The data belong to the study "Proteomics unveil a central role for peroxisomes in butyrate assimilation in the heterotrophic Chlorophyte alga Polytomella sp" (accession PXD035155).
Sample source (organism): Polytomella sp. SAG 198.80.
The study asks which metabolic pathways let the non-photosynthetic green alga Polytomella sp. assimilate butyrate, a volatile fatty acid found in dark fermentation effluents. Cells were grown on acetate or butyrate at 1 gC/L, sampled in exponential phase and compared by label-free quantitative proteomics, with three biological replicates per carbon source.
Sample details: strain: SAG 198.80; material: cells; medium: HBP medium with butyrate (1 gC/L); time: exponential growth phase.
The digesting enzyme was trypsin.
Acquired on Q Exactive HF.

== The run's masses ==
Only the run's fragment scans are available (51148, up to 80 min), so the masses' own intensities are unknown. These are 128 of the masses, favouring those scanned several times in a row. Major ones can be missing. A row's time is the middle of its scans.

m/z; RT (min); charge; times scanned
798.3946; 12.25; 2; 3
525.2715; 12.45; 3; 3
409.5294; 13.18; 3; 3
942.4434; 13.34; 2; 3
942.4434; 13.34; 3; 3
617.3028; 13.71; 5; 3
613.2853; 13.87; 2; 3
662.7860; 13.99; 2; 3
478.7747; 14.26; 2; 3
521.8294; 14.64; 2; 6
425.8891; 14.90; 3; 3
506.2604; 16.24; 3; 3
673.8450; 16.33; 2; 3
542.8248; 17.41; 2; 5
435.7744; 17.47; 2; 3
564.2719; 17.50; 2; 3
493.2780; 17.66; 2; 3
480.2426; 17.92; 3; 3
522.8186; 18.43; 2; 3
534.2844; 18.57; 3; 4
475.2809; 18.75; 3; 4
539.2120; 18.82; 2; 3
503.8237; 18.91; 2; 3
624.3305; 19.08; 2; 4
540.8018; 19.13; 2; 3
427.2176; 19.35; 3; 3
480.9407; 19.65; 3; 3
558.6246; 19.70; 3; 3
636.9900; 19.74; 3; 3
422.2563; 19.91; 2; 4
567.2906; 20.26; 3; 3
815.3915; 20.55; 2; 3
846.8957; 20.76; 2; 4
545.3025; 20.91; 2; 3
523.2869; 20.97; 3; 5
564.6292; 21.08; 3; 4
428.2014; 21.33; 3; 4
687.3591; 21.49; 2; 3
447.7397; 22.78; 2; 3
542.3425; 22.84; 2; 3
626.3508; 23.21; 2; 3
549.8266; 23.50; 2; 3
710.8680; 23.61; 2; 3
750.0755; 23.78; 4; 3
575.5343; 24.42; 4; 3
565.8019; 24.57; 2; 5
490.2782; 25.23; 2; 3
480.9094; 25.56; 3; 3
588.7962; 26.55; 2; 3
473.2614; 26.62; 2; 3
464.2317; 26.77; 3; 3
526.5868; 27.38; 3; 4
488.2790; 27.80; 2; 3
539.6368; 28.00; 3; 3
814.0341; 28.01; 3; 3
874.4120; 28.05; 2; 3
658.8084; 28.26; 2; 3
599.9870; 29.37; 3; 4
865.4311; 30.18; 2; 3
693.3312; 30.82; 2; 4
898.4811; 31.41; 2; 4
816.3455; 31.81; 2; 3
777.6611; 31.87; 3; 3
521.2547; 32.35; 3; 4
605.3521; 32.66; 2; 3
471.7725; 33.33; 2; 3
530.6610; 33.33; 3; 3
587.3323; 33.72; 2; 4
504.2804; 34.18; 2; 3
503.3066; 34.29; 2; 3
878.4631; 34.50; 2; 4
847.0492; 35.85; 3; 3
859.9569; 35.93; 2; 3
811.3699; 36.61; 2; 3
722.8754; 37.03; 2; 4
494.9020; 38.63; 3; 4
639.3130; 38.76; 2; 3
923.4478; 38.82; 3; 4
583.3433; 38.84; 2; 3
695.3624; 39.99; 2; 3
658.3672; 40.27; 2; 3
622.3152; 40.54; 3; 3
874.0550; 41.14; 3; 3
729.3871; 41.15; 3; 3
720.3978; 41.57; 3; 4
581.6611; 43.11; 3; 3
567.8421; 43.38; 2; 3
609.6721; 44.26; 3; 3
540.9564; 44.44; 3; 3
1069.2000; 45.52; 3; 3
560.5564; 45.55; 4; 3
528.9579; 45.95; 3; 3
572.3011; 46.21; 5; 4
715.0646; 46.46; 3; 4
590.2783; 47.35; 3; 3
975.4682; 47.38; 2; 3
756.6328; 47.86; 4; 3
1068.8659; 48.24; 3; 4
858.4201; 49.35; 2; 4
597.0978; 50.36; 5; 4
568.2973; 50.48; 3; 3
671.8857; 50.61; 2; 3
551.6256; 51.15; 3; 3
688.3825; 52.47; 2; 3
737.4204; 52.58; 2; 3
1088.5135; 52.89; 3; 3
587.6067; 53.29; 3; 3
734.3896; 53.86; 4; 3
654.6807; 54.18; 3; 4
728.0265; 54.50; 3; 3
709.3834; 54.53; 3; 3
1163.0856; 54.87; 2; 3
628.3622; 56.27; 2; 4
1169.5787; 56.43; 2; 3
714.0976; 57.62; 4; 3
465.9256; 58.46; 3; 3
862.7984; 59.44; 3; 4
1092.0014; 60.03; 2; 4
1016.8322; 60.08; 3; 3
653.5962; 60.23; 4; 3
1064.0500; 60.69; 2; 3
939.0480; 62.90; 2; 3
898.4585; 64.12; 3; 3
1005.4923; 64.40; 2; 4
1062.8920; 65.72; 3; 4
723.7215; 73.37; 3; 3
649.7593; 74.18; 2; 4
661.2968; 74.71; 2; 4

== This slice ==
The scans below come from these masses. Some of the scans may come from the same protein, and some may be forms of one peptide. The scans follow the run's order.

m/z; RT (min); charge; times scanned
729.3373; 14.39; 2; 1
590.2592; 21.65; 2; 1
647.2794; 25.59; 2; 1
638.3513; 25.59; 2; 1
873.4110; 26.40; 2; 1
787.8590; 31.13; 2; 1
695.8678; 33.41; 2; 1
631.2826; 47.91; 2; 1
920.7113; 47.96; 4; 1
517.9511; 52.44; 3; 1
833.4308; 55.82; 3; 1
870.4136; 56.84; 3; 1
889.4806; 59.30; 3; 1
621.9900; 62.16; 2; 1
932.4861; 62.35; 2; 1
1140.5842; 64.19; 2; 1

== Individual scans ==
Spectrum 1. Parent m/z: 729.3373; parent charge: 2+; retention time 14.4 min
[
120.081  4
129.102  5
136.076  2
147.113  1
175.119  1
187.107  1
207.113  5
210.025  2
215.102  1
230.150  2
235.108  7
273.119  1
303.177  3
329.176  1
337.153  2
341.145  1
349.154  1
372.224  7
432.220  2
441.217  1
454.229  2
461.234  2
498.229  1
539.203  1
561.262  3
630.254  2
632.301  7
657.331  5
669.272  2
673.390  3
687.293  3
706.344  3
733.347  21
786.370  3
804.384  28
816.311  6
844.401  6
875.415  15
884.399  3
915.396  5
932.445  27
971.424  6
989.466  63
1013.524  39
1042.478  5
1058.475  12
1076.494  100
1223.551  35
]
Proposed sequence: YAFSGGAATAEEQR [confident, 99%]
Peak assignments:
[
120.081  4 F immonium
129.102  5 unassigned
136.076  2 Y immonium
147.113  1 unassigned
175.119  1 y1
187.107  1 unassigned
207.113  5 a2
210.025  2 unassigned
215.102  1 unassigned
230.150  2 unassigned
235.108  7 b2
273.119  1 int(SGGA)
303.177  3 y2
329.176  1 unassigned
337.153  2 unassigned
341.145  1 unassigned
349.154  1 int(FSGG)
372.224  7 unassigned
432.220  2 y3
441.217  1 unassigned
454.229  2 unassigned
461.234  2 unassigned
498.229  1 unassigned
539.203  1 unassigned
561.262  3 y4
630.254  2 unassigned
632.301  7 y5
657.331  5 unassigned
669.272  2 unassigned
673.390  3 unassigned
687.293  3 unassigned
706.344  3 unassigned
733.347  21 y6
786.370  3 y7-H2O
804.384  28 y7
816.311  6 unassigned
844.401  6 unassigned
875.415  15 y8
884.399  3 unassigned
915.396  5 unassigned
932.445  27 y9
971.424  6 unassigned
989.466  63 y10
1013.524  39 unassigned
1042.478  5 unassigned
1058.475  12 unassigned
1076.494  100 y11
1223.551  35 unassigned
]

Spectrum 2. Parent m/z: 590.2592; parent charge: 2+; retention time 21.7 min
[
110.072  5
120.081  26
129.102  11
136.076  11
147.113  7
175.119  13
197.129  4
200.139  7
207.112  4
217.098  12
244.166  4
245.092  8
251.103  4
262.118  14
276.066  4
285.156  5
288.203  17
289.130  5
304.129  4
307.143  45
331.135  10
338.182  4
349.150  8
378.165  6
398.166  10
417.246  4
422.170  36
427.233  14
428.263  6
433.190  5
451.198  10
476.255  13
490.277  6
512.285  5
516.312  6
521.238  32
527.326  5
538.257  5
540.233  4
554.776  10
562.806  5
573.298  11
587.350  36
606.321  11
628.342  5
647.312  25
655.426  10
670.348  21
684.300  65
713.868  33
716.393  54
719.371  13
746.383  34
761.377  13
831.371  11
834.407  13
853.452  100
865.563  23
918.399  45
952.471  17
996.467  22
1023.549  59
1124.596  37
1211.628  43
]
Proposed sequence: FNSFYVDC[Carbamidomethyl]K [confident, 99%]
Peak assignments:
[
110.072  5 unassigned
120.081  26 F immonium
129.102  11 y1-H2O
136.076  11 Y immonium
147.113  7 y1
175.119  13 unassigned
197.129  4 unassigned
200.139  7 unassigned
207.112  4 unassigned
217.098  12 unassigned
244.166  4 unassigned
245.092  8 b2-NH3
251.103  4 unassigned
262.118  14 b2
276.066  4 unassigned
285.156  5 unassigned
288.203  17 unassigned
289.130  5 unassigned
304.129  4 unassigned
307.143  45 y2
331.135  10 unassigned
338.182  4 unassigned
349.150  8 b3
378.165  6 int(YVD)
398.166  10 unassigned
417.246  4 unassigned
422.170  36 y3
427.233  14 unassigned
428.263  6 unassigned
433.190  5 unassigned
451.198  10 unassigned
476.255  13 unassigned
490.277  6 unassigned
512.285  5 unassigned
516.312  6 unassigned
521.238  32 y4
527.326  5 unassigned
538.257  5 unassigned
540.233  4 unassigned
554.776  10 unassigned
562.806  5 unassigned
573.298  11 unassigned
587.350  36 unassigned
606.321  11 unassigned
628.342  5 unassigned
647.312  25 unassigned
655.426  10 unassigned
670.348  21 unassigned
684.300  65 y5
713.868  33 unassigned
716.393  54 unassigned
719.371  13 unassigned
746.383  34 unassigned
761.377  13 unassigned
831.371  11 y6
834.407  13 unassigned
853.452  100 unassigned
865.563  23 unassigned
918.399  45 y7
952.471  17 unassigned
996.467  22 unassigned
1023.549  59 unassigned
1124.596  37 unassigned
1211.628  43 unassigned
]

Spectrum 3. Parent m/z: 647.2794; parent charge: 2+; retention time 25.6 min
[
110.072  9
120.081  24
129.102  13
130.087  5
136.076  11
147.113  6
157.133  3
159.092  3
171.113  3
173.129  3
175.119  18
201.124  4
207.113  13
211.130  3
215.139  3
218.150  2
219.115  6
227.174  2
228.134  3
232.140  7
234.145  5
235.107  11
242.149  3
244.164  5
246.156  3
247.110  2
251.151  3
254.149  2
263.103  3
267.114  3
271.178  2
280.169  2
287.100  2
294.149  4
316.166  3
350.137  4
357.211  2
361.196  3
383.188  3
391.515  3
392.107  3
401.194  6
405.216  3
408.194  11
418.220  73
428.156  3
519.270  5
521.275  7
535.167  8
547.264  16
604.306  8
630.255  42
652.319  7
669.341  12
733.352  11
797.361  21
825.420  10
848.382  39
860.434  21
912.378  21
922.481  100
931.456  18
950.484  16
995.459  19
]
Proposed sequence: FSFDEM[Oxidation]LNM[Oxidation]K [confident, 99%]
Peak assignments:
[
110.072  9 unassigned
120.081  24 F immonium
129.102  13 y1-H2O
130.087  5 y1-NH3
136.076  11 unassigned
147.113  6 y1
157.133  3 unassigned
159.092  3 unassigned
171.113  3 unassigned
173.129  3 unassigned
175.119  18 unassigned
201.124  4 unassigned
207.113  13 a2
211.130  3 unassigned
215.139  3 unassigned
218.150  2 unassigned
219.115  6 unassigned
227.174  2 unassigned
228.134  3 unassigned
232.140  7 unassigned
234.145  5 unassigned
235.107  11 b2
242.149  3 unassigned
244.164  5 unassigned
246.156  3 unassigned
247.110  2 unassigned
251.151  3 unassigned
254.149  2 unassigned
263.103  3 unassigned
267.114  3 unassigned
271.178  2 unassigned
280.169  2 unassigned
287.100  2 unassigned
294.149  4 y2
316.166  3 unassigned
350.137  4 unassigned
357.211  2 unassigned
361.196  3 unassigned
383.188  3 unassigned
391.515  3 unassigned
392.107  3 unassigned
401.194  6 unassigned
405.216  3 unassigned
408.194  11 y3
418.220  73 unassigned
428.156  3 unassigned
519.270  5 unassigned
521.275  7 y4
535.167  8 unassigned
547.264  16 unassigned
604.306  8 unassigned
630.255  42 unassigned
652.319  7 unassigned
669.341  12 unassigned
733.352  11 y6-CH4SO
797.361  21 y6
825.420  10 unassigned
848.382  39 y7-CH4SO
860.434  21 unassigned
912.378  21 y7
922.481  100 unassigned
931.456  18 unassigned
950.484  16 unassigned
995.459  19 unassigned
]

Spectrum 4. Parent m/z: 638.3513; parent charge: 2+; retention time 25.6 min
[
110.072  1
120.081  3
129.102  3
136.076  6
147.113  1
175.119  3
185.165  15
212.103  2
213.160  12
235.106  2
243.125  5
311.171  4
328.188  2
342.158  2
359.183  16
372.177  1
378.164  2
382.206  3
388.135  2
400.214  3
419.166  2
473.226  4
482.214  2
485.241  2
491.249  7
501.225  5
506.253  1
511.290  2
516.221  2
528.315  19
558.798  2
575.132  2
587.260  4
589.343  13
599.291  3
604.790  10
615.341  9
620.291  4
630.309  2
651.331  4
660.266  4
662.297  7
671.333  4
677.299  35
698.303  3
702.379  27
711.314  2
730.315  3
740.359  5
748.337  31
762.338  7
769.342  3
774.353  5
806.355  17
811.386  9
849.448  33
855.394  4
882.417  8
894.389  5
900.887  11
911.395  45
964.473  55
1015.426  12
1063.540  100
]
Proposed sequence: VIVDFSSPNVAK [confident, 99%]
Peak assignments:
[
110.072  1 unassigned
120.081  3 F immonium
129.102  3 y1-H2O
136.076  6 unassigned
147.113  1 y1
175.119  3 unassigned
185.165  15 a2
212.103  2 int(PN)
213.160  12 b2
235.106  2 int(FS)
243.125  5 unassigned
311.171  4 int(PNV)
328.188  2 int(IVD)
342.158  2 unassigned
359.183  16 unassigned
372.177  1 unassigned
378.164  2 unassigned
382.206  3 int(PNVA)
388.135  2 unassigned
400.214  3 unassigned
419.166  2 unassigned
473.226  4 unassigned
482.214  2 unassigned
485.241  2 unassigned
491.249  7 unassigned
501.225  5 unassigned
506.253  1 unassigned
511.290  2 y5-NH3
516.221  2 unassigned
528.315  19 y5
558.798  2 unassigned
575.132  2 unassigned
587.260  4 unassigned
589.343  13 unassigned
599.291  3 unassigned
604.790  10 unassigned
615.341  9 y6
620.291  4 unassigned
630.309  2 unassigned
651.331  4 unassigned
660.266  4 unassigned
662.297  7 unassigned
671.333  4 unassigned
677.299  35 unassigned
698.303  3 unassigned
702.379  27 y7
711.314  2 unassigned
730.315  3 unassigned
740.359  5 unassigned
748.337  31 unassigned
762.338  7 unassigned
769.342  3 unassigned
774.353  5 unassigned
806.355  17 unassigned
811.386  9 unassigned
849.448  33 y8
855.394  4 unassigned
882.417  8 unassigned
894.389  5 unassigned
900.887  11 unassigned
911.395  45 unassigned
964.473  55 y9
1015.426  12 unassigned
1063.540  100 y10
]

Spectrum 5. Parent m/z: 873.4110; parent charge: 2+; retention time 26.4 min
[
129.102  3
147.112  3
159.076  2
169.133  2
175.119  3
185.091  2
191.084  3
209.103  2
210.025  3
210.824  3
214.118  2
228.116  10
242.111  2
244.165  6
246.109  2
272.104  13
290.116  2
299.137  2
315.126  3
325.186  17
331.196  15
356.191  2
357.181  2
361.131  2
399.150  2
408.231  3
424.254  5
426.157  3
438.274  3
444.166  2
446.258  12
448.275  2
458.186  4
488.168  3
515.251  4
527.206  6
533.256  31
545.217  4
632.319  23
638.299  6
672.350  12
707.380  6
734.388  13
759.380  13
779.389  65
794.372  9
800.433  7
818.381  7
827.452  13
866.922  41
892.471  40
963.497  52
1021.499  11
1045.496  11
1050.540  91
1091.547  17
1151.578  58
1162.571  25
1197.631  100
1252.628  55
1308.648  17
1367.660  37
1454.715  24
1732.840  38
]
Proposed sequence: MSASDTTSAIFVSDSPK as its M+2 isotope [confident, 99%]
Peak assignments:
[
129.102  3 y1-H2O
147.112  3 y1
159.076  2 int(SA)
169.133  2 unassigned
175.119  3 unassigned
185.091  2 int(SP)
191.084  3 a2
209.103  2 unassigned
210.025  3 unassigned
210.824  3 unassigned
214.118  2 unassigned
228.116  10 unassigned
242.111  2 unassigned
244.165  6 y2
246.109  2 int(SAS)
272.104  13 b3-H2O
290.116  2 b3
299.137  2 unassigned
315.126  3 unassigned
325.186  17 unassigned
331.196  15 y3
356.191  2 unassigned
357.181  2 unassigned
361.131  2 int(SASD)
399.150  2 unassigned
408.231  3 unassigned
424.254  5 unassigned
426.157  3 unassigned
438.274  3 unassigned
444.166  2 unassigned
446.258  12 unassigned
448.275  2 unassigned
458.186  4 unassigned
488.168  3 unassigned
515.251  4 y5-H2O
527.206  6 unassigned
533.256  31 y5
545.217  4 unassigned
632.319  23 y6
638.299  6 unassigned
672.350  12 unassigned
707.380  6 unassigned
734.388  13 unassigned
759.380  13 unassigned
779.389  65 y7
794.372  9 unassigned
800.433  7 unassigned
818.381  7 unassigned
827.452  13 unassigned
866.922  41 unassigned
892.471  40 y8
963.497  52 y9
1021.499  11 unassigned
1045.496  11 unassigned
1050.540  91 y10
1091.547  17 unassigned
1151.578  58 y11
1162.571  25 unassigned
1197.631  100 unassigned
1252.628  55 y12
1308.648  17 unassigned
1367.660  37 y13
1454.715  24 y14
1732.840  38 unassigned
]

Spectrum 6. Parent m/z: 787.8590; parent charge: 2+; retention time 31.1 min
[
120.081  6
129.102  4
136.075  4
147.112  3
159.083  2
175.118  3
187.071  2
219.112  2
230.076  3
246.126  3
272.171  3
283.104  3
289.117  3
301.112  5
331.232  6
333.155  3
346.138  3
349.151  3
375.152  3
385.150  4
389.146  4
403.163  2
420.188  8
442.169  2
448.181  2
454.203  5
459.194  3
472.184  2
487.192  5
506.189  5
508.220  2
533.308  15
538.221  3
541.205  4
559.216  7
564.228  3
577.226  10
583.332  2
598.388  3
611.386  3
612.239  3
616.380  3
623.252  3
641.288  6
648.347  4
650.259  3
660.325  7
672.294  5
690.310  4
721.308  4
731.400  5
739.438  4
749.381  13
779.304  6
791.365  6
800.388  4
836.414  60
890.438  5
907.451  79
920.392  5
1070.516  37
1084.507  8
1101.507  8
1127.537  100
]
Proposed sequence: ADGGFGYASTDMAALK [confident, 99%]
Peak assignments:
[
120.081  6 F immonium
129.102  4 y1-H2O
136.075  4 Y immonium
147.112  3 y1
159.083  2 unassigned
175.118  3 unassigned
187.071  2 b2
219.112  2 unassigned
230.076  3 int(DGG)
246.126  3 unassigned
272.171  3 unassigned
283.104  3 b4-H2O
289.117  3 unassigned
301.112  5 b4
331.232  6 y3
333.155  3 unassigned
346.138  3 unassigned
349.151  3 unassigned
375.152  3 int(ASTD)
385.150  4 unassigned
389.146  4 int(DMAA)
403.163  2 unassigned
420.188  8 a5
442.169  2 unassigned
448.181  2 b5
454.203  5 unassigned
459.194  3 unassigned
472.184  2 unassigned
487.192  5 b6-H2O
506.189  5 unassigned
508.220  2 unassigned
533.308  15 y5
538.221  3 unassigned
541.205  4 unassigned
559.216  7 unassigned
564.228  3 unassigned
577.226  10 unassigned
583.332  2 unassigned
598.388  3 unassigned
611.386  3 unassigned
612.239  3 unassigned
616.380  3 unassigned
623.252  3 unassigned
641.288  6 unassigned
648.347  4 unassigned
650.259  3 b7-H2O
660.325  7 unassigned
672.294  5 unassigned
690.310  4 unassigned
721.308  4 unassigned
731.400  5 unassigned
739.438  4 unassigned
749.381  13 y7
779.304  6 unassigned
791.365  6 unassigned
800.388  4 unassigned
836.414  60 y8
890.438  5 unassigned
907.451  79 y9
920.392  5 unassigned
1070.516  37 y10
1084.507  8 unassigned
1101.507  8 unassigned
1127.537  100 y11
]

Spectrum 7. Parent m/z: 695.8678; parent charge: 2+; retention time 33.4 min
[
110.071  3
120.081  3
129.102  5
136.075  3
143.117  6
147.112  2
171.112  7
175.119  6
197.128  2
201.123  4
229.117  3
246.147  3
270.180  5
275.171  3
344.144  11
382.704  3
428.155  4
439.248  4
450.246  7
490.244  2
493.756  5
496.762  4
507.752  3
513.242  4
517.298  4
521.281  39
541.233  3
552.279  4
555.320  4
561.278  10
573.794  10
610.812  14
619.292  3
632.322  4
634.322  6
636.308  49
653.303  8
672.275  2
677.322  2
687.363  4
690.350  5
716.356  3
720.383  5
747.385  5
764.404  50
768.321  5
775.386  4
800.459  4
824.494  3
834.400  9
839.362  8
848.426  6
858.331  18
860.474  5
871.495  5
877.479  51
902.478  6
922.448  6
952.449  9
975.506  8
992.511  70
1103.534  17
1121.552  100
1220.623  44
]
Proposed sequence: GIVEDLKDAGFAR [confident, 99%]
Peak assignments:
[
110.071  3 unassigned
120.081  3 F immonium
129.102  5 unassigned
136.075  3 unassigned
143.117  6 a2
147.112  2 unassigned
171.112  7 b2
175.119  6 y1
197.128  2 unassigned
201.123  4 int(VE-CO)
229.117  3 int(VE)
246.147  3 unassigned
270.180  5 b3
275.171  3 unassigned
344.144  11 int(VED)
382.704  3 y7^2
428.155  4 unassigned
439.248  4 y8^2
450.246  7 y4
490.244  2 unassigned
493.756  5 unassigned
496.762  4 y9^2
507.752  3 unassigned
513.242  4 unassigned
517.298  4 unassigned
521.281  39 y5
541.233  3 unassigned
552.279  4 y10-H2O^2
555.320  4 unassigned
561.278  10 y10^2
573.794  10 unassigned
610.812  14 y11^2
619.292  3 unassigned
632.322  4 unassigned
634.322  6 unassigned
636.308  49 y6
653.303  8 unassigned
672.275  2 unassigned
677.322  2 unassigned
687.363  4 unassigned
690.350  5 unassigned
716.356  3 unassigned
720.383  5 unassigned
747.385  5 y7-NH3
764.404  50 y7
768.321  5 unassigned
775.386  4 unassigned
800.459  4 unassigned
824.494  3 unassigned
834.400  9 unassigned
839.362  8 unassigned
848.426  6 unassigned
858.331  18 unassigned
860.474  5 unassigned
871.495  5 unassigned
877.479  51 y8
902.478  6 unassigned
922.448  6 unassigned
952.449  9 unassigned
975.506  8 unassigned
992.511  70 y9
1103.534  17 y10-H2O
1121.552  100 y10
1220.623  44 y11
]

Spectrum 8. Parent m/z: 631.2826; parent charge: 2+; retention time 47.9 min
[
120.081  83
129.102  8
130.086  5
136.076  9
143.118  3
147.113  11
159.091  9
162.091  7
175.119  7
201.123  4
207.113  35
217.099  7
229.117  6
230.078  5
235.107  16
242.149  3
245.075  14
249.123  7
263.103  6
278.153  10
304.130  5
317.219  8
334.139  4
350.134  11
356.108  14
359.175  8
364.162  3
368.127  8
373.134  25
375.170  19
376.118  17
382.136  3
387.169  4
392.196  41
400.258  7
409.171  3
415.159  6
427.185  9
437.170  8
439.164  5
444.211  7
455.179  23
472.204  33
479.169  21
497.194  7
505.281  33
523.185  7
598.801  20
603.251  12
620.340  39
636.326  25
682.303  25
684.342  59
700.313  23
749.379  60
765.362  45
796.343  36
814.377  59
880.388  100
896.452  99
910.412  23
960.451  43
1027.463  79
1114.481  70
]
Relative to scan 3, the neutral mass is about 31.99 Da lighter. Recurring here: scan 3's b2 and y1. Shifted by that mass: scan 3's y6 to 765.362, y7 to 880.388.
Proposed sequence: FSFDEMLNMK [confident, 99%]
Peak assignments:
[
120.081  83 F immonium
129.102  8 y1-H2O
130.086  5 y1-NH3
136.076  9 unassigned
143.118  3 unassigned
147.113  11 y1
159.091  9 unassigned
162.091  7 unassigned
175.119  7 unassigned
201.123  4 unassigned
207.113  35 a2
217.099  7 b2-H2O
229.117  6 unassigned
230.078  5 unassigned
235.107  16 b2
242.149  3 unassigned
245.075  14 int(DE)
249.123  7 unassigned
263.103  6 int(FD)
278.153  10 y2
304.130  5 unassigned
317.219  8 unassigned
334.139  4 unassigned
350.134  11 int(SFD)
356.108  14 unassigned
359.175  8 int(MLN)
364.162  3 b3-H2O
368.127  8 unassigned
373.134  25 unassigned
375.170  19 y3-NH3
376.118  17 int(DEM)
382.136  3 unassigned
387.169  4 unassigned
392.196  41 y3
400.258  7 unassigned
409.171  3 unassigned
415.159  6 unassigned
427.185  9 unassigned
437.170  8 unassigned
439.164  5 unassigned
444.211  7 unassigned
455.179  23 unassigned
472.204  33 unassigned
479.169  21 unassigned
497.194  7 unassigned
505.281  33 y4
523.185  7 int(FDEM)
598.801  20 unassigned
603.251  12 unassigned
620.340  39 unassigned
636.326  25 y5
682.303  25 unassigned
684.342  59 unassigned
700.313  23 unassigned
749.379  60 unassigned
765.362  45 y6
796.343  36 unassigned
814.377  59 unassigned
880.388  100 y7
896.452  99 unassigned
910.412  23 unassigned
960.451  43 unassigned
1027.463  79 y8
1114.481  70 y9
]

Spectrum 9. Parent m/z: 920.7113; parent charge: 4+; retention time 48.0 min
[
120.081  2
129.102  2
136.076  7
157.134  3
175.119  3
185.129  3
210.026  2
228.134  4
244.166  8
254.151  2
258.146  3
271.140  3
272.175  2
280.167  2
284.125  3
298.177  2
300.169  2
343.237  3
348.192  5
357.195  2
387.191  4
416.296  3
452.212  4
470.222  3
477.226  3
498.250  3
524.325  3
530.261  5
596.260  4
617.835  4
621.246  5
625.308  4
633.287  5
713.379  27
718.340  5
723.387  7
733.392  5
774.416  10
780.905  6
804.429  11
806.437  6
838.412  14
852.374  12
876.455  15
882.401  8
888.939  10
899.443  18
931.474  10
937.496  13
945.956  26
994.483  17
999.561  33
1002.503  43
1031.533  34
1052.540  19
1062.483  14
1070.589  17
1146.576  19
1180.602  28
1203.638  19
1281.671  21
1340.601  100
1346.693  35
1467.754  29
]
Proposed sequence: LNPSSTYSSAAPLSAEVINTDDVSLDTFTEHLKR as its M+1 isotope [fairly confident, 90%]
Peak assignments:
[
120.081  2 F immonium
129.102  2 unassigned
136.076  7 Y immonium
157.134  3 unassigned
175.119  3 y1
185.129  3 unassigned
210.026  2 unassigned
228.134  4 b2
244.166  8 unassigned
254.151  2 unassigned
258.146  3 unassigned
271.140  3 unassigned
272.175  2 unassigned
280.167  2 int(PLS-H2O)
284.125  3 unassigned
298.177  2 int(PLS)
300.169  2 unassigned
343.237  3 unassigned
348.192  5 unassigned
357.195  2 unassigned
387.191  4 unassigned
416.296  3 y3
452.212  4 unassigned
470.222  3 unassigned
477.226  3 unassigned
498.250  3 int(PLSAE)
524.325  3 unassigned
530.261  5 unassigned
596.260  4 unassigned
617.835  4 unassigned
621.246  5 unassigned
625.308  4 unassigned
633.287  5 unassigned
713.379  27 unassigned
718.340  5 unassigned
723.387  7 y12^2
733.392  5 unassigned
774.416  10 unassigned
780.905  6 y13^2
804.429  11 unassigned
806.437  6 unassigned
838.412  14 y14^2
852.374  12 unassigned
876.455  15 unassigned
882.401  8 unassigned
888.939  10 y15^2
899.443  18 unassigned
931.474  10 unassigned
937.496  13 unassigned
945.956  26 y16^2
994.483  17 unassigned
999.561  33 unassigned
1002.503  43 y17^2
1031.533  34 unassigned
1052.540  19 unassigned
1062.483  14 b11-NH3
1070.589  17 unassigned
1146.576  19 y9
1180.602  28 unassigned
1203.638  19 unassigned
1281.671  21 unassigned
1340.601  100 unassigned
1346.693  35 y11
1467.754  29 unassigned
]

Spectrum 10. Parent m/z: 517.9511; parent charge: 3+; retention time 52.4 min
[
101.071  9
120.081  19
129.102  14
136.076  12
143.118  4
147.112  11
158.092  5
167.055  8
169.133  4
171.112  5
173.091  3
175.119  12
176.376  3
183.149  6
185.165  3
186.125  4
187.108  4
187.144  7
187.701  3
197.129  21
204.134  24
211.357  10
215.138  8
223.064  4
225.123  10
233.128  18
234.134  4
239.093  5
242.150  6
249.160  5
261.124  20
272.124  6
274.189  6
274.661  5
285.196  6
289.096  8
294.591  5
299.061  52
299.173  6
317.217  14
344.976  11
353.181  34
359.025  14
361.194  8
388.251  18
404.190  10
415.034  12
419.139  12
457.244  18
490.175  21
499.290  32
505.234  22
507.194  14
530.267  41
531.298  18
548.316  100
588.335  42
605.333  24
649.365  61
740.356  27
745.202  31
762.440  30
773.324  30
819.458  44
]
Proposed sequence: QC[Carbamidomethyl]FALLGITPLYR [confident, 99%]
Peak assignments:
[
101.071  9 a1
120.081  19 F immonium
129.102  14 unassigned
136.076  12 Y immonium
143.118  4 unassigned
147.112  11 unassigned
158.092  5 y1-NH3
167.055  8 unassigned
169.133  4 unassigned
171.112  5 unassigned
173.091  3 unassigned
175.119  12 y1
176.376  3 unassigned
183.149  6 unassigned
185.165  3 unassigned
186.125  4 unassigned
187.108  4 unassigned
187.144  7 unassigned
187.701  3 unassigned
197.129  21 unassigned
204.134  24 unassigned
211.357  10 unassigned
215.138  8 unassigned
223.064  4 unassigned
225.123  10 unassigned
233.128  18 unassigned
234.134  4 unassigned
239.093  5 unassigned
242.150  6 unassigned
249.160  5 unassigned
261.124  20 unassigned
272.124  6 unassigned
274.189  6 unassigned
274.661  5 y4^2
285.196  6 unassigned
289.096  8 b2
294.591  5 unassigned
299.061  52 unassigned
299.173  6 unassigned
317.217  14 unassigned
344.976  11 unassigned
353.181  34 unassigned
359.025  14 unassigned
361.194  8 unassigned
388.251  18 unassigned
404.190  10 unassigned
415.034  12 unassigned
419.139  12 b3-NH3
457.244  18 unassigned
490.175  21 b4-NH3
499.290  32 unassigned
505.234  22 unassigned
507.194  14 b4
530.267  41 unassigned
531.298  18 y4-NH3
548.316  100 y4
588.335  42 unassigned
605.333  24 unassigned
649.365  61 y5
740.356  27 unassigned
745.202  31 unassigned
762.440  30 y6
773.324  30 unassigned
819.458  44 y7
]

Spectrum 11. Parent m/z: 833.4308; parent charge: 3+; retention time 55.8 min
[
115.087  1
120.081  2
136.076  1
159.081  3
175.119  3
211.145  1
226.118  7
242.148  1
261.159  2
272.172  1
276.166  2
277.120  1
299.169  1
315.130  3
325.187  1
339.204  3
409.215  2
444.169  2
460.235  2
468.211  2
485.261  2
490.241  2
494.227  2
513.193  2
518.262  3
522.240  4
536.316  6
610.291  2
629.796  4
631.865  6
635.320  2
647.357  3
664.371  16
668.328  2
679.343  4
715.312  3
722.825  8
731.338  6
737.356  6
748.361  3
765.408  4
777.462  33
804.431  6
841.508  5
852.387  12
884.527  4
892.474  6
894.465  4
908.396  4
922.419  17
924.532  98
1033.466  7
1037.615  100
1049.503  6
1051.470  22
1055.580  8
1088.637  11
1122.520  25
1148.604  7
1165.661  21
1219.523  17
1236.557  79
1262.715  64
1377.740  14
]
Proposed sequence: DAQESALHAQANPQLFLQFITR [confident, 99%]
Peak assignments:
[
115.087  1 unassigned
120.081  2 F immonium
136.076  1 unassigned
159.081  3 unassigned
175.119  3 y1
211.145  1 unassigned
226.118  7 int(PQ)
242.148  1 int(QL)
261.159  2 int(LF)
272.172  1 unassigned
276.166  2 y2
277.120  1 unassigned
299.169  1 unassigned
315.130  3 b3
325.187  1 unassigned
339.204  3 int(PQL)
409.215  2 int(SALH)
444.169  2 b4
460.235  2 unassigned
468.211  2 unassigned
485.261  2 unassigned
490.241  2 unassigned
494.227  2 unassigned
513.193  2 b5-H2O
518.262  3 unassigned
522.240  4 unassigned
536.316  6 y4
610.291  2 unassigned
629.796  4 unassigned
631.865  6 y10^2
635.320  2 unassigned
647.357  3 y5-NH3
664.371  16 y5
668.328  2 unassigned
679.343  4 unassigned
715.312  3 b7
722.825  8 b14-NH3^2
731.338  6 b14^2
737.356  6 unassigned
748.361  3 unassigned
765.408  4 unassigned
777.462  33 y6
804.431  6 unassigned
841.508  5 unassigned
852.387  12 b8
884.527  4 unassigned
892.474  6 y15^2
894.465  4 unassigned
908.396  4 unassigned
922.419  17 unassigned
924.532  98 y7
1033.466  7 b10-H2O
1037.615  100 y8
1049.503  6 unassigned
1051.470  22 b10
1055.580  8 unassigned
1088.637  11 unassigned
1122.520  25 b11
1148.604  7 unassigned
1165.661  21 y9
1219.523  17 b12-NH3
1236.557  79 b12
1262.715  64 y10
1377.740  14 unassigned
]

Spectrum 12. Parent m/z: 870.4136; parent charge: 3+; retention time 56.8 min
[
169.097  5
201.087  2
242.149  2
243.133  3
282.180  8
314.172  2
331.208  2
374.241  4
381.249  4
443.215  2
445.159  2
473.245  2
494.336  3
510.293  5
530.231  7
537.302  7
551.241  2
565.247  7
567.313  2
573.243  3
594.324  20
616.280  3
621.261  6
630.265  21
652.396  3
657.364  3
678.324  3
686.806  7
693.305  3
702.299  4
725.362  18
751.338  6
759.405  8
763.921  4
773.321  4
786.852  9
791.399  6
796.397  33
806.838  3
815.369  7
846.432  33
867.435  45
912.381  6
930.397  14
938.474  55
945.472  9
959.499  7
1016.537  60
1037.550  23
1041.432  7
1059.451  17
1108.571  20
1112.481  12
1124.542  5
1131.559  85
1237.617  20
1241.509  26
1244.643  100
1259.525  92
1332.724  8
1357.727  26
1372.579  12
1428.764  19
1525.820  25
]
Proposed sequence: EDAKEEIDEAEIEAVAAAMGYGAVK [confident, 99%]
Peak assignments:
[
169.097  5 unassigned
201.087  2 int(EA)
242.149  2 int(AVA)
243.133  3 int(EI)
282.180  8 unassigned
314.172  2 int(AEI)
331.208  2 unassigned
374.241  4 y4
381.249  4 unassigned
443.215  2 int(EAEI)
445.159  2 unassigned
473.245  2 unassigned
494.336  3 unassigned
510.293  5 unassigned
530.231  7 b9^2
537.302  7 y5
551.241  2 unassigned
565.247  7 unassigned
567.313  2 unassigned
573.243  3 b5
594.324  20 y6
616.280  3 unassigned
621.261  6 b11-H2O^2
630.265  21 b11^2
652.396  3 unassigned
657.364  3 unassigned
678.324  3 unassigned
686.806  7 b12^2
693.305  3 unassigned
702.299  4 b6
725.362  18 y7
751.338  6 b13^2
759.405  8 unassigned
763.921  4 unassigned
773.321  4 unassigned
786.852  9 b14^2
791.399  6 unassigned
796.397  33 y8
806.838  3 unassigned
815.369  7 b7
846.432  33 unassigned
867.435  45 y9
912.381  6 b8-H2O
930.397  14 b8
938.474  55 y10
945.472  9 y19-H2O^2
959.499  7 unassigned
1016.537  60 unassigned
1037.550  23 y11
1041.432  7 b9-H2O
1059.451  17 b9
1108.571  20 y12
1112.481  12 b10-H2O
1124.542  5 unassigned
1131.559  85 unassigned
1237.617  20 y13
1241.509  26 b11-H2O
1244.643  100 unassigned
1259.525  92 b11
1332.724  8 y14-H2O
1357.727  26 unassigned
1372.579  12 unassigned
1428.764  19 unassigned
1525.820  25 unassigned
]

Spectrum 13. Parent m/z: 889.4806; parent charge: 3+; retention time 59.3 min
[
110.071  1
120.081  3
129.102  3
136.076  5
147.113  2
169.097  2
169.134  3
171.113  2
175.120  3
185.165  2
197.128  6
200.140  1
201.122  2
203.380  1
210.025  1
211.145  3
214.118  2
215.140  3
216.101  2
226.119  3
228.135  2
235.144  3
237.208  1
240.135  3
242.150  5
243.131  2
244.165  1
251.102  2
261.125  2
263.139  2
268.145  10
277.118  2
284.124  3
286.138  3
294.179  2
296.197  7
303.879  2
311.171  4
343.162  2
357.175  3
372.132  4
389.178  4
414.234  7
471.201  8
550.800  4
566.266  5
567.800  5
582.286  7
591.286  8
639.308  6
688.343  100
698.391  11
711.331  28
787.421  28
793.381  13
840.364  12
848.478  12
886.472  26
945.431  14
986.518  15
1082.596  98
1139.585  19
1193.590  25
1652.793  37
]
Proposed sequence: TALQISFPQLENELPVVVPC[Carbamidomethyl]NVAK [fairly confident, 90%]
Peak assignments:
[
110.071  1 unassigned
120.081  3 F immonium
129.102  3 y1-H2O
136.076  5 unassigned
147.113  2 y1
169.097  2 unassigned
169.134  3 int(PV-CO)
171.113  2 int(VA)
175.120  3 unassigned
185.165  2 unassigned
197.128  6 int(PV)
200.140  1 y2-H2O
201.122  2 y2-NH3
203.380  1 unassigned
210.025  1 unassigned
211.145  3 int(LP)
214.118  2 int(NV)
215.140  3 int(LE-CO)
216.101  2 unassigned
226.119  3 int(PQ)
228.135  2 unassigned
235.144  3 unassigned
237.208  1 unassigned
240.135  3 unassigned
242.150  5 int(LQ)
243.131  2 int(LE)
244.165  1 unassigned
251.102  2 unassigned
261.125  2 unassigned
263.139  2 unassigned
268.145  10 unassigned
277.118  2 unassigned
284.124  3 unassigned
286.138  3 unassigned
294.179  2 unassigned
296.197  7 int(PVV)
303.879  2 unassigned
311.171  4 unassigned
343.162  2 unassigned
357.175  3 int(LEN)
372.132  4 int(PC[Carbamidomethyl]N)
389.178  4 unassigned
414.234  7 b4
471.201  8 int(VPC[Carbamidomethyl]N)
550.800  4 unassigned
566.266  5 unassigned
567.800  5 unassigned
582.286  7 int(PQLEN)
591.286  8 y5
639.308  6 unassigned
688.343  100 y6
698.391  11 unassigned
711.331  28 int(PQLENE)
787.421  28 y7
793.381  13 unassigned
840.364  12 unassigned
848.478  12 unassigned
886.472  26 y8
945.431  14 unassigned
986.518  15 b9
1082.596  98 y10
1139.585  19 unassigned
1193.590  25 unassigned
1652.793  37 unassigned
]

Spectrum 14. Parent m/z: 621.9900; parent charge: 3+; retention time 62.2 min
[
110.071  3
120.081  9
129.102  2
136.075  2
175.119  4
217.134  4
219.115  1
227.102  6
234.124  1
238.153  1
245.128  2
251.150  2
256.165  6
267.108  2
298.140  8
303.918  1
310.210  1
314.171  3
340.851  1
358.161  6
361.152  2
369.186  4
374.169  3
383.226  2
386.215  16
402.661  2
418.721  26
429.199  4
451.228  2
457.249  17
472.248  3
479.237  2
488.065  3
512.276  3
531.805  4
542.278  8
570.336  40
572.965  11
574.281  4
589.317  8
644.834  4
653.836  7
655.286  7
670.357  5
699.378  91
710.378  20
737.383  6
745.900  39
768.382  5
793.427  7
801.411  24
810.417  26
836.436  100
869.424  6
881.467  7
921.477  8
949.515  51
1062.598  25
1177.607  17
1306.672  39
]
Proposed sequence: FPEALEDLLHELAPNR [confident, 99%]
Peak assignments:
[
110.071  3 H immonium
120.081  9 F immonium
129.102  2 unassigned
136.075  2 unassigned
175.119  4 y1
217.134  4 a2
219.115  1 unassigned
227.102  6 int(PE)
234.124  1 unassigned
238.153  1 unassigned
245.128  2 b2
251.150  2 int(LH)
256.165  6 unassigned
267.108  2 int(HE)
298.140  8 int(PEA)
303.918  1 unassigned
310.210  1 unassigned
314.171  3 int(EAL)
340.851  1 unassigned
358.161  6 int(LED)
361.152  2 unassigned
369.186  4 y3-NH3
374.169  3 b3
383.226  2 unassigned
386.215  16 y3
402.661  2 unassigned
418.721  26 y7^2
429.199  4 int(ALED)
451.228  2 int(HELA)
457.249  17 y4
472.248  3 unassigned
479.237  2 unassigned
488.065  3 unassigned
512.276  3 unassigned
531.805  4 y9^2
542.278  8 unassigned
570.336  40 y5
572.965  11 y15^3
574.281  4 unassigned
589.317  8 y10^2
644.834  4 y11-H2O^2
653.836  7 y11^2
655.286  7 int(PEALED)
670.357  5 unassigned
699.378  91 y6
710.378  20 y12^2
737.383  6 y13-NH3^2
745.900  39 y13^2
768.382  5 unassigned
793.427  7 unassigned
801.411  24 y14-H2O^2
810.417  26 y14^2
836.436  100 y7
869.424  6 unassigned
881.467  7 unassigned
921.477  8 unassigned
949.515  51 y8
1062.598  25 y9
1177.607  17 unassigned
1306.672  39 y11
]

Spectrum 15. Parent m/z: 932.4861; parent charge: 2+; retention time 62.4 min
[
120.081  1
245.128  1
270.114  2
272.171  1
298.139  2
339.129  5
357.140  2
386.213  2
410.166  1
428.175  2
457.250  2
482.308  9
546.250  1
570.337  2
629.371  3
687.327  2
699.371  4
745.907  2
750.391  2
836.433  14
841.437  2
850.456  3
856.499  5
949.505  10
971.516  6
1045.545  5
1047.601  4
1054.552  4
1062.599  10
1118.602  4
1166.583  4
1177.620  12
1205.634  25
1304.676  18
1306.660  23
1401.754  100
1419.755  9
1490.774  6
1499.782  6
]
The same neutral mass as scan 14, at another charge and at about the same time. Recurring here: scan 14's y4, y5, y6, y7, y8, y9, y11 and y13^2.
Proposed sequence: FPEALEDLLHELAPNR [confident, 99%]
Peak assignments:
[
120.081  1 F immonium
245.128  1 b2
270.114  2 unassigned
272.171  1 unassigned
298.139  2 int(PEA)
339.129  5 unassigned
357.140  2 unassigned
386.213  2 y3
410.166  1 unassigned
428.175  2 unassigned
457.250  2 y4
482.308  9 unassigned
546.250  1 unassigned
570.337  2 y5
629.371  3 unassigned
687.327  2 b6
699.371  4 y6
745.907  2 y13^2
750.391  2 unassigned
836.433  14 y7
841.437  2 unassigned
850.456  3 unassigned
856.499  5 unassigned
949.505  10 y8
971.516  6 unassigned
1045.545  5 unassigned
1047.601  4 unassigned
1054.552  4 unassigned
1062.599  10 y9
1118.602  4 unassigned
1166.583  4 unassigned
1177.620  12 y10
1205.634  25 unassigned
1304.676  18 unassigned
1306.660  23 y11
1401.754  100 y12-H2O
1419.755  9 y12
1490.774  6 y13
1499.782  6 unassigned
]

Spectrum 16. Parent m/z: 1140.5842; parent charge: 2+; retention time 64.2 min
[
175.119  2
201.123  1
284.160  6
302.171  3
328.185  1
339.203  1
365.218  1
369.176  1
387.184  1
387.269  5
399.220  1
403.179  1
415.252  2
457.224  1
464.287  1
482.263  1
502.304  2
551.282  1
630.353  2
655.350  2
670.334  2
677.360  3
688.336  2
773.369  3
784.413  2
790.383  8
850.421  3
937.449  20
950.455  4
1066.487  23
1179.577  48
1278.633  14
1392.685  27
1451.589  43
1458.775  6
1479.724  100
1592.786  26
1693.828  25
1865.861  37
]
Proposed sequence: STILGDTISNVLEFC[Carbamidomethyl]GADVLR [confident, 99%]
Peak assignments:
[
175.119  2 y1
201.123  1 int(IS)
284.160  6 b3-H2O
302.171  3 b3
328.185  1 int(DVL)
339.203  1 unassigned
365.218  1 unassigned
369.176  1 unassigned
387.184  1 int(LGDT)
387.269  5 y3
399.220  1 int(ILGD)
403.179  1 unassigned
415.252  2 b4
457.224  1 unassigned
464.287  1 unassigned
482.263  1 unassigned
502.304  2 y4
551.282  1 unassigned
630.353  2 y6
655.350  2 unassigned
670.334  2 b7-H2O
677.360  3 unassigned
688.336  2 y12-NH3^2
773.369  3 y7-NH3
784.413  2 unassigned
790.383  8 y7
850.421  3 unassigned
937.449  20 y8
950.455  4 unassigned
1066.487  23 y9
1179.577  48 y10
1278.633  14 y11
1392.685  27 y12
1451.589  43 unassigned
1458.775  6 unassigned
1479.724  100 y13
1592.786  26 y14
1693.828  25 y15
1865.861  37 y17
]

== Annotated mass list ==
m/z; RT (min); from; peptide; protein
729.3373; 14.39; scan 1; YAFSGGAATAEEQR; Tryptophan--tRNA ligase, cytoplasmic (A0A7S0YEQ1)
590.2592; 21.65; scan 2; FNSFYVDC[Carbamidomethyl]K; arginine--tRNA ligase (A0A6U0UU46)
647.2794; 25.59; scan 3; FSFDEM[Oxidation]LNM[Oxidation]K; arginine--tRNA ligase (A0A6U0UU46)
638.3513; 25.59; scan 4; VIVDFSSPNVAK; arginine--tRNA ligase (A0A6U0UU46)
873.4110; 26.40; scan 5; MSASDTTSAIFVSDSPK as its M+2 isotope; Tryptophan--tRNA ligase, cytoplasmic (A0A7S0YEQ1)
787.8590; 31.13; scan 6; ADGGFGYASTDMAALK; arginine--tRNA ligase (A0A6U0UU46)
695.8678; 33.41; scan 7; GIVEDLKDAGFAR; arginine--tRNA ligase (A0A6U0UU46)
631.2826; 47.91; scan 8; FSFDEMLNMK; arginine--tRNA ligase (A0A6U0UU46)
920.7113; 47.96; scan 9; LNPSSTYSSAAPLSAEVINTDDVSLDTFTEHLKR as its M+1 isotope; Protein transport protein SEC23 (A0A7S0V7B9)
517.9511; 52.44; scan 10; QC[Carbamidomethyl]FALLGITPLYR; arginine--tRNA ligase (A0A6U0UU46)
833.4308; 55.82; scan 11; DAQESALHAQANPQLFLQFITR; Protein transport protein SEC23 (A0A7S0V7B9)
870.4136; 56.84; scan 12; EDAKEEIDEAEIEAVAAAMGYGAVK; arginine--tRNA ligase (A0A6U0UU46)
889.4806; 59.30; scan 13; TALQISFPQLENELPVVVPC[Carbamidomethyl]NVAK; arginine--tRNA ligase (A0A6U0UU46)
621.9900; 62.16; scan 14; FPEALEDLLHELAPNR; arginine--tRNA ligase (A0A6U0UU46)
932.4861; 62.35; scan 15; FPEALEDLLHELAPNR; arginine--tRNA ligase (A0A6U0UU46)
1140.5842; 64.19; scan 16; STILGDTISNVLEFC[Carbamidomethyl]GADVLR; arginine--tRNA ligase (A0A6U0UU46)

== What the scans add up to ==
- Scans 1 and 5: 2 peptides of Tryptophan--tRNA ligase, cytoplasmic (PPAR00522_LOCUS8637, A0A7S0YEQ1, Polytomella parva). These scans cover residues 278-294 and 303-316 of its 398 residues.
- Scans 2, 3, 4, 6, 7, 8, 10, 12, 13, 14, 15 and 16: 10 peptides of arginine--tRNA ligase (PPAR00522_LOCUS6574, A0A6U0UU46, Polytomella parva). These scans cover residues 19-42, 132-143, 152-172, 281-293, 315-330, 423-447, 461-470, 521-536, 548-556 and 579-591 of its 592 residues.
- Scans 9 and 11: 2 peptides of Protein transport protein SEC23 (PPAR00522_LOCUS14094, A0A7S0V7B9, Polytomella parva). These scans cover residues 505-526 and 763-796 of its 801 residues.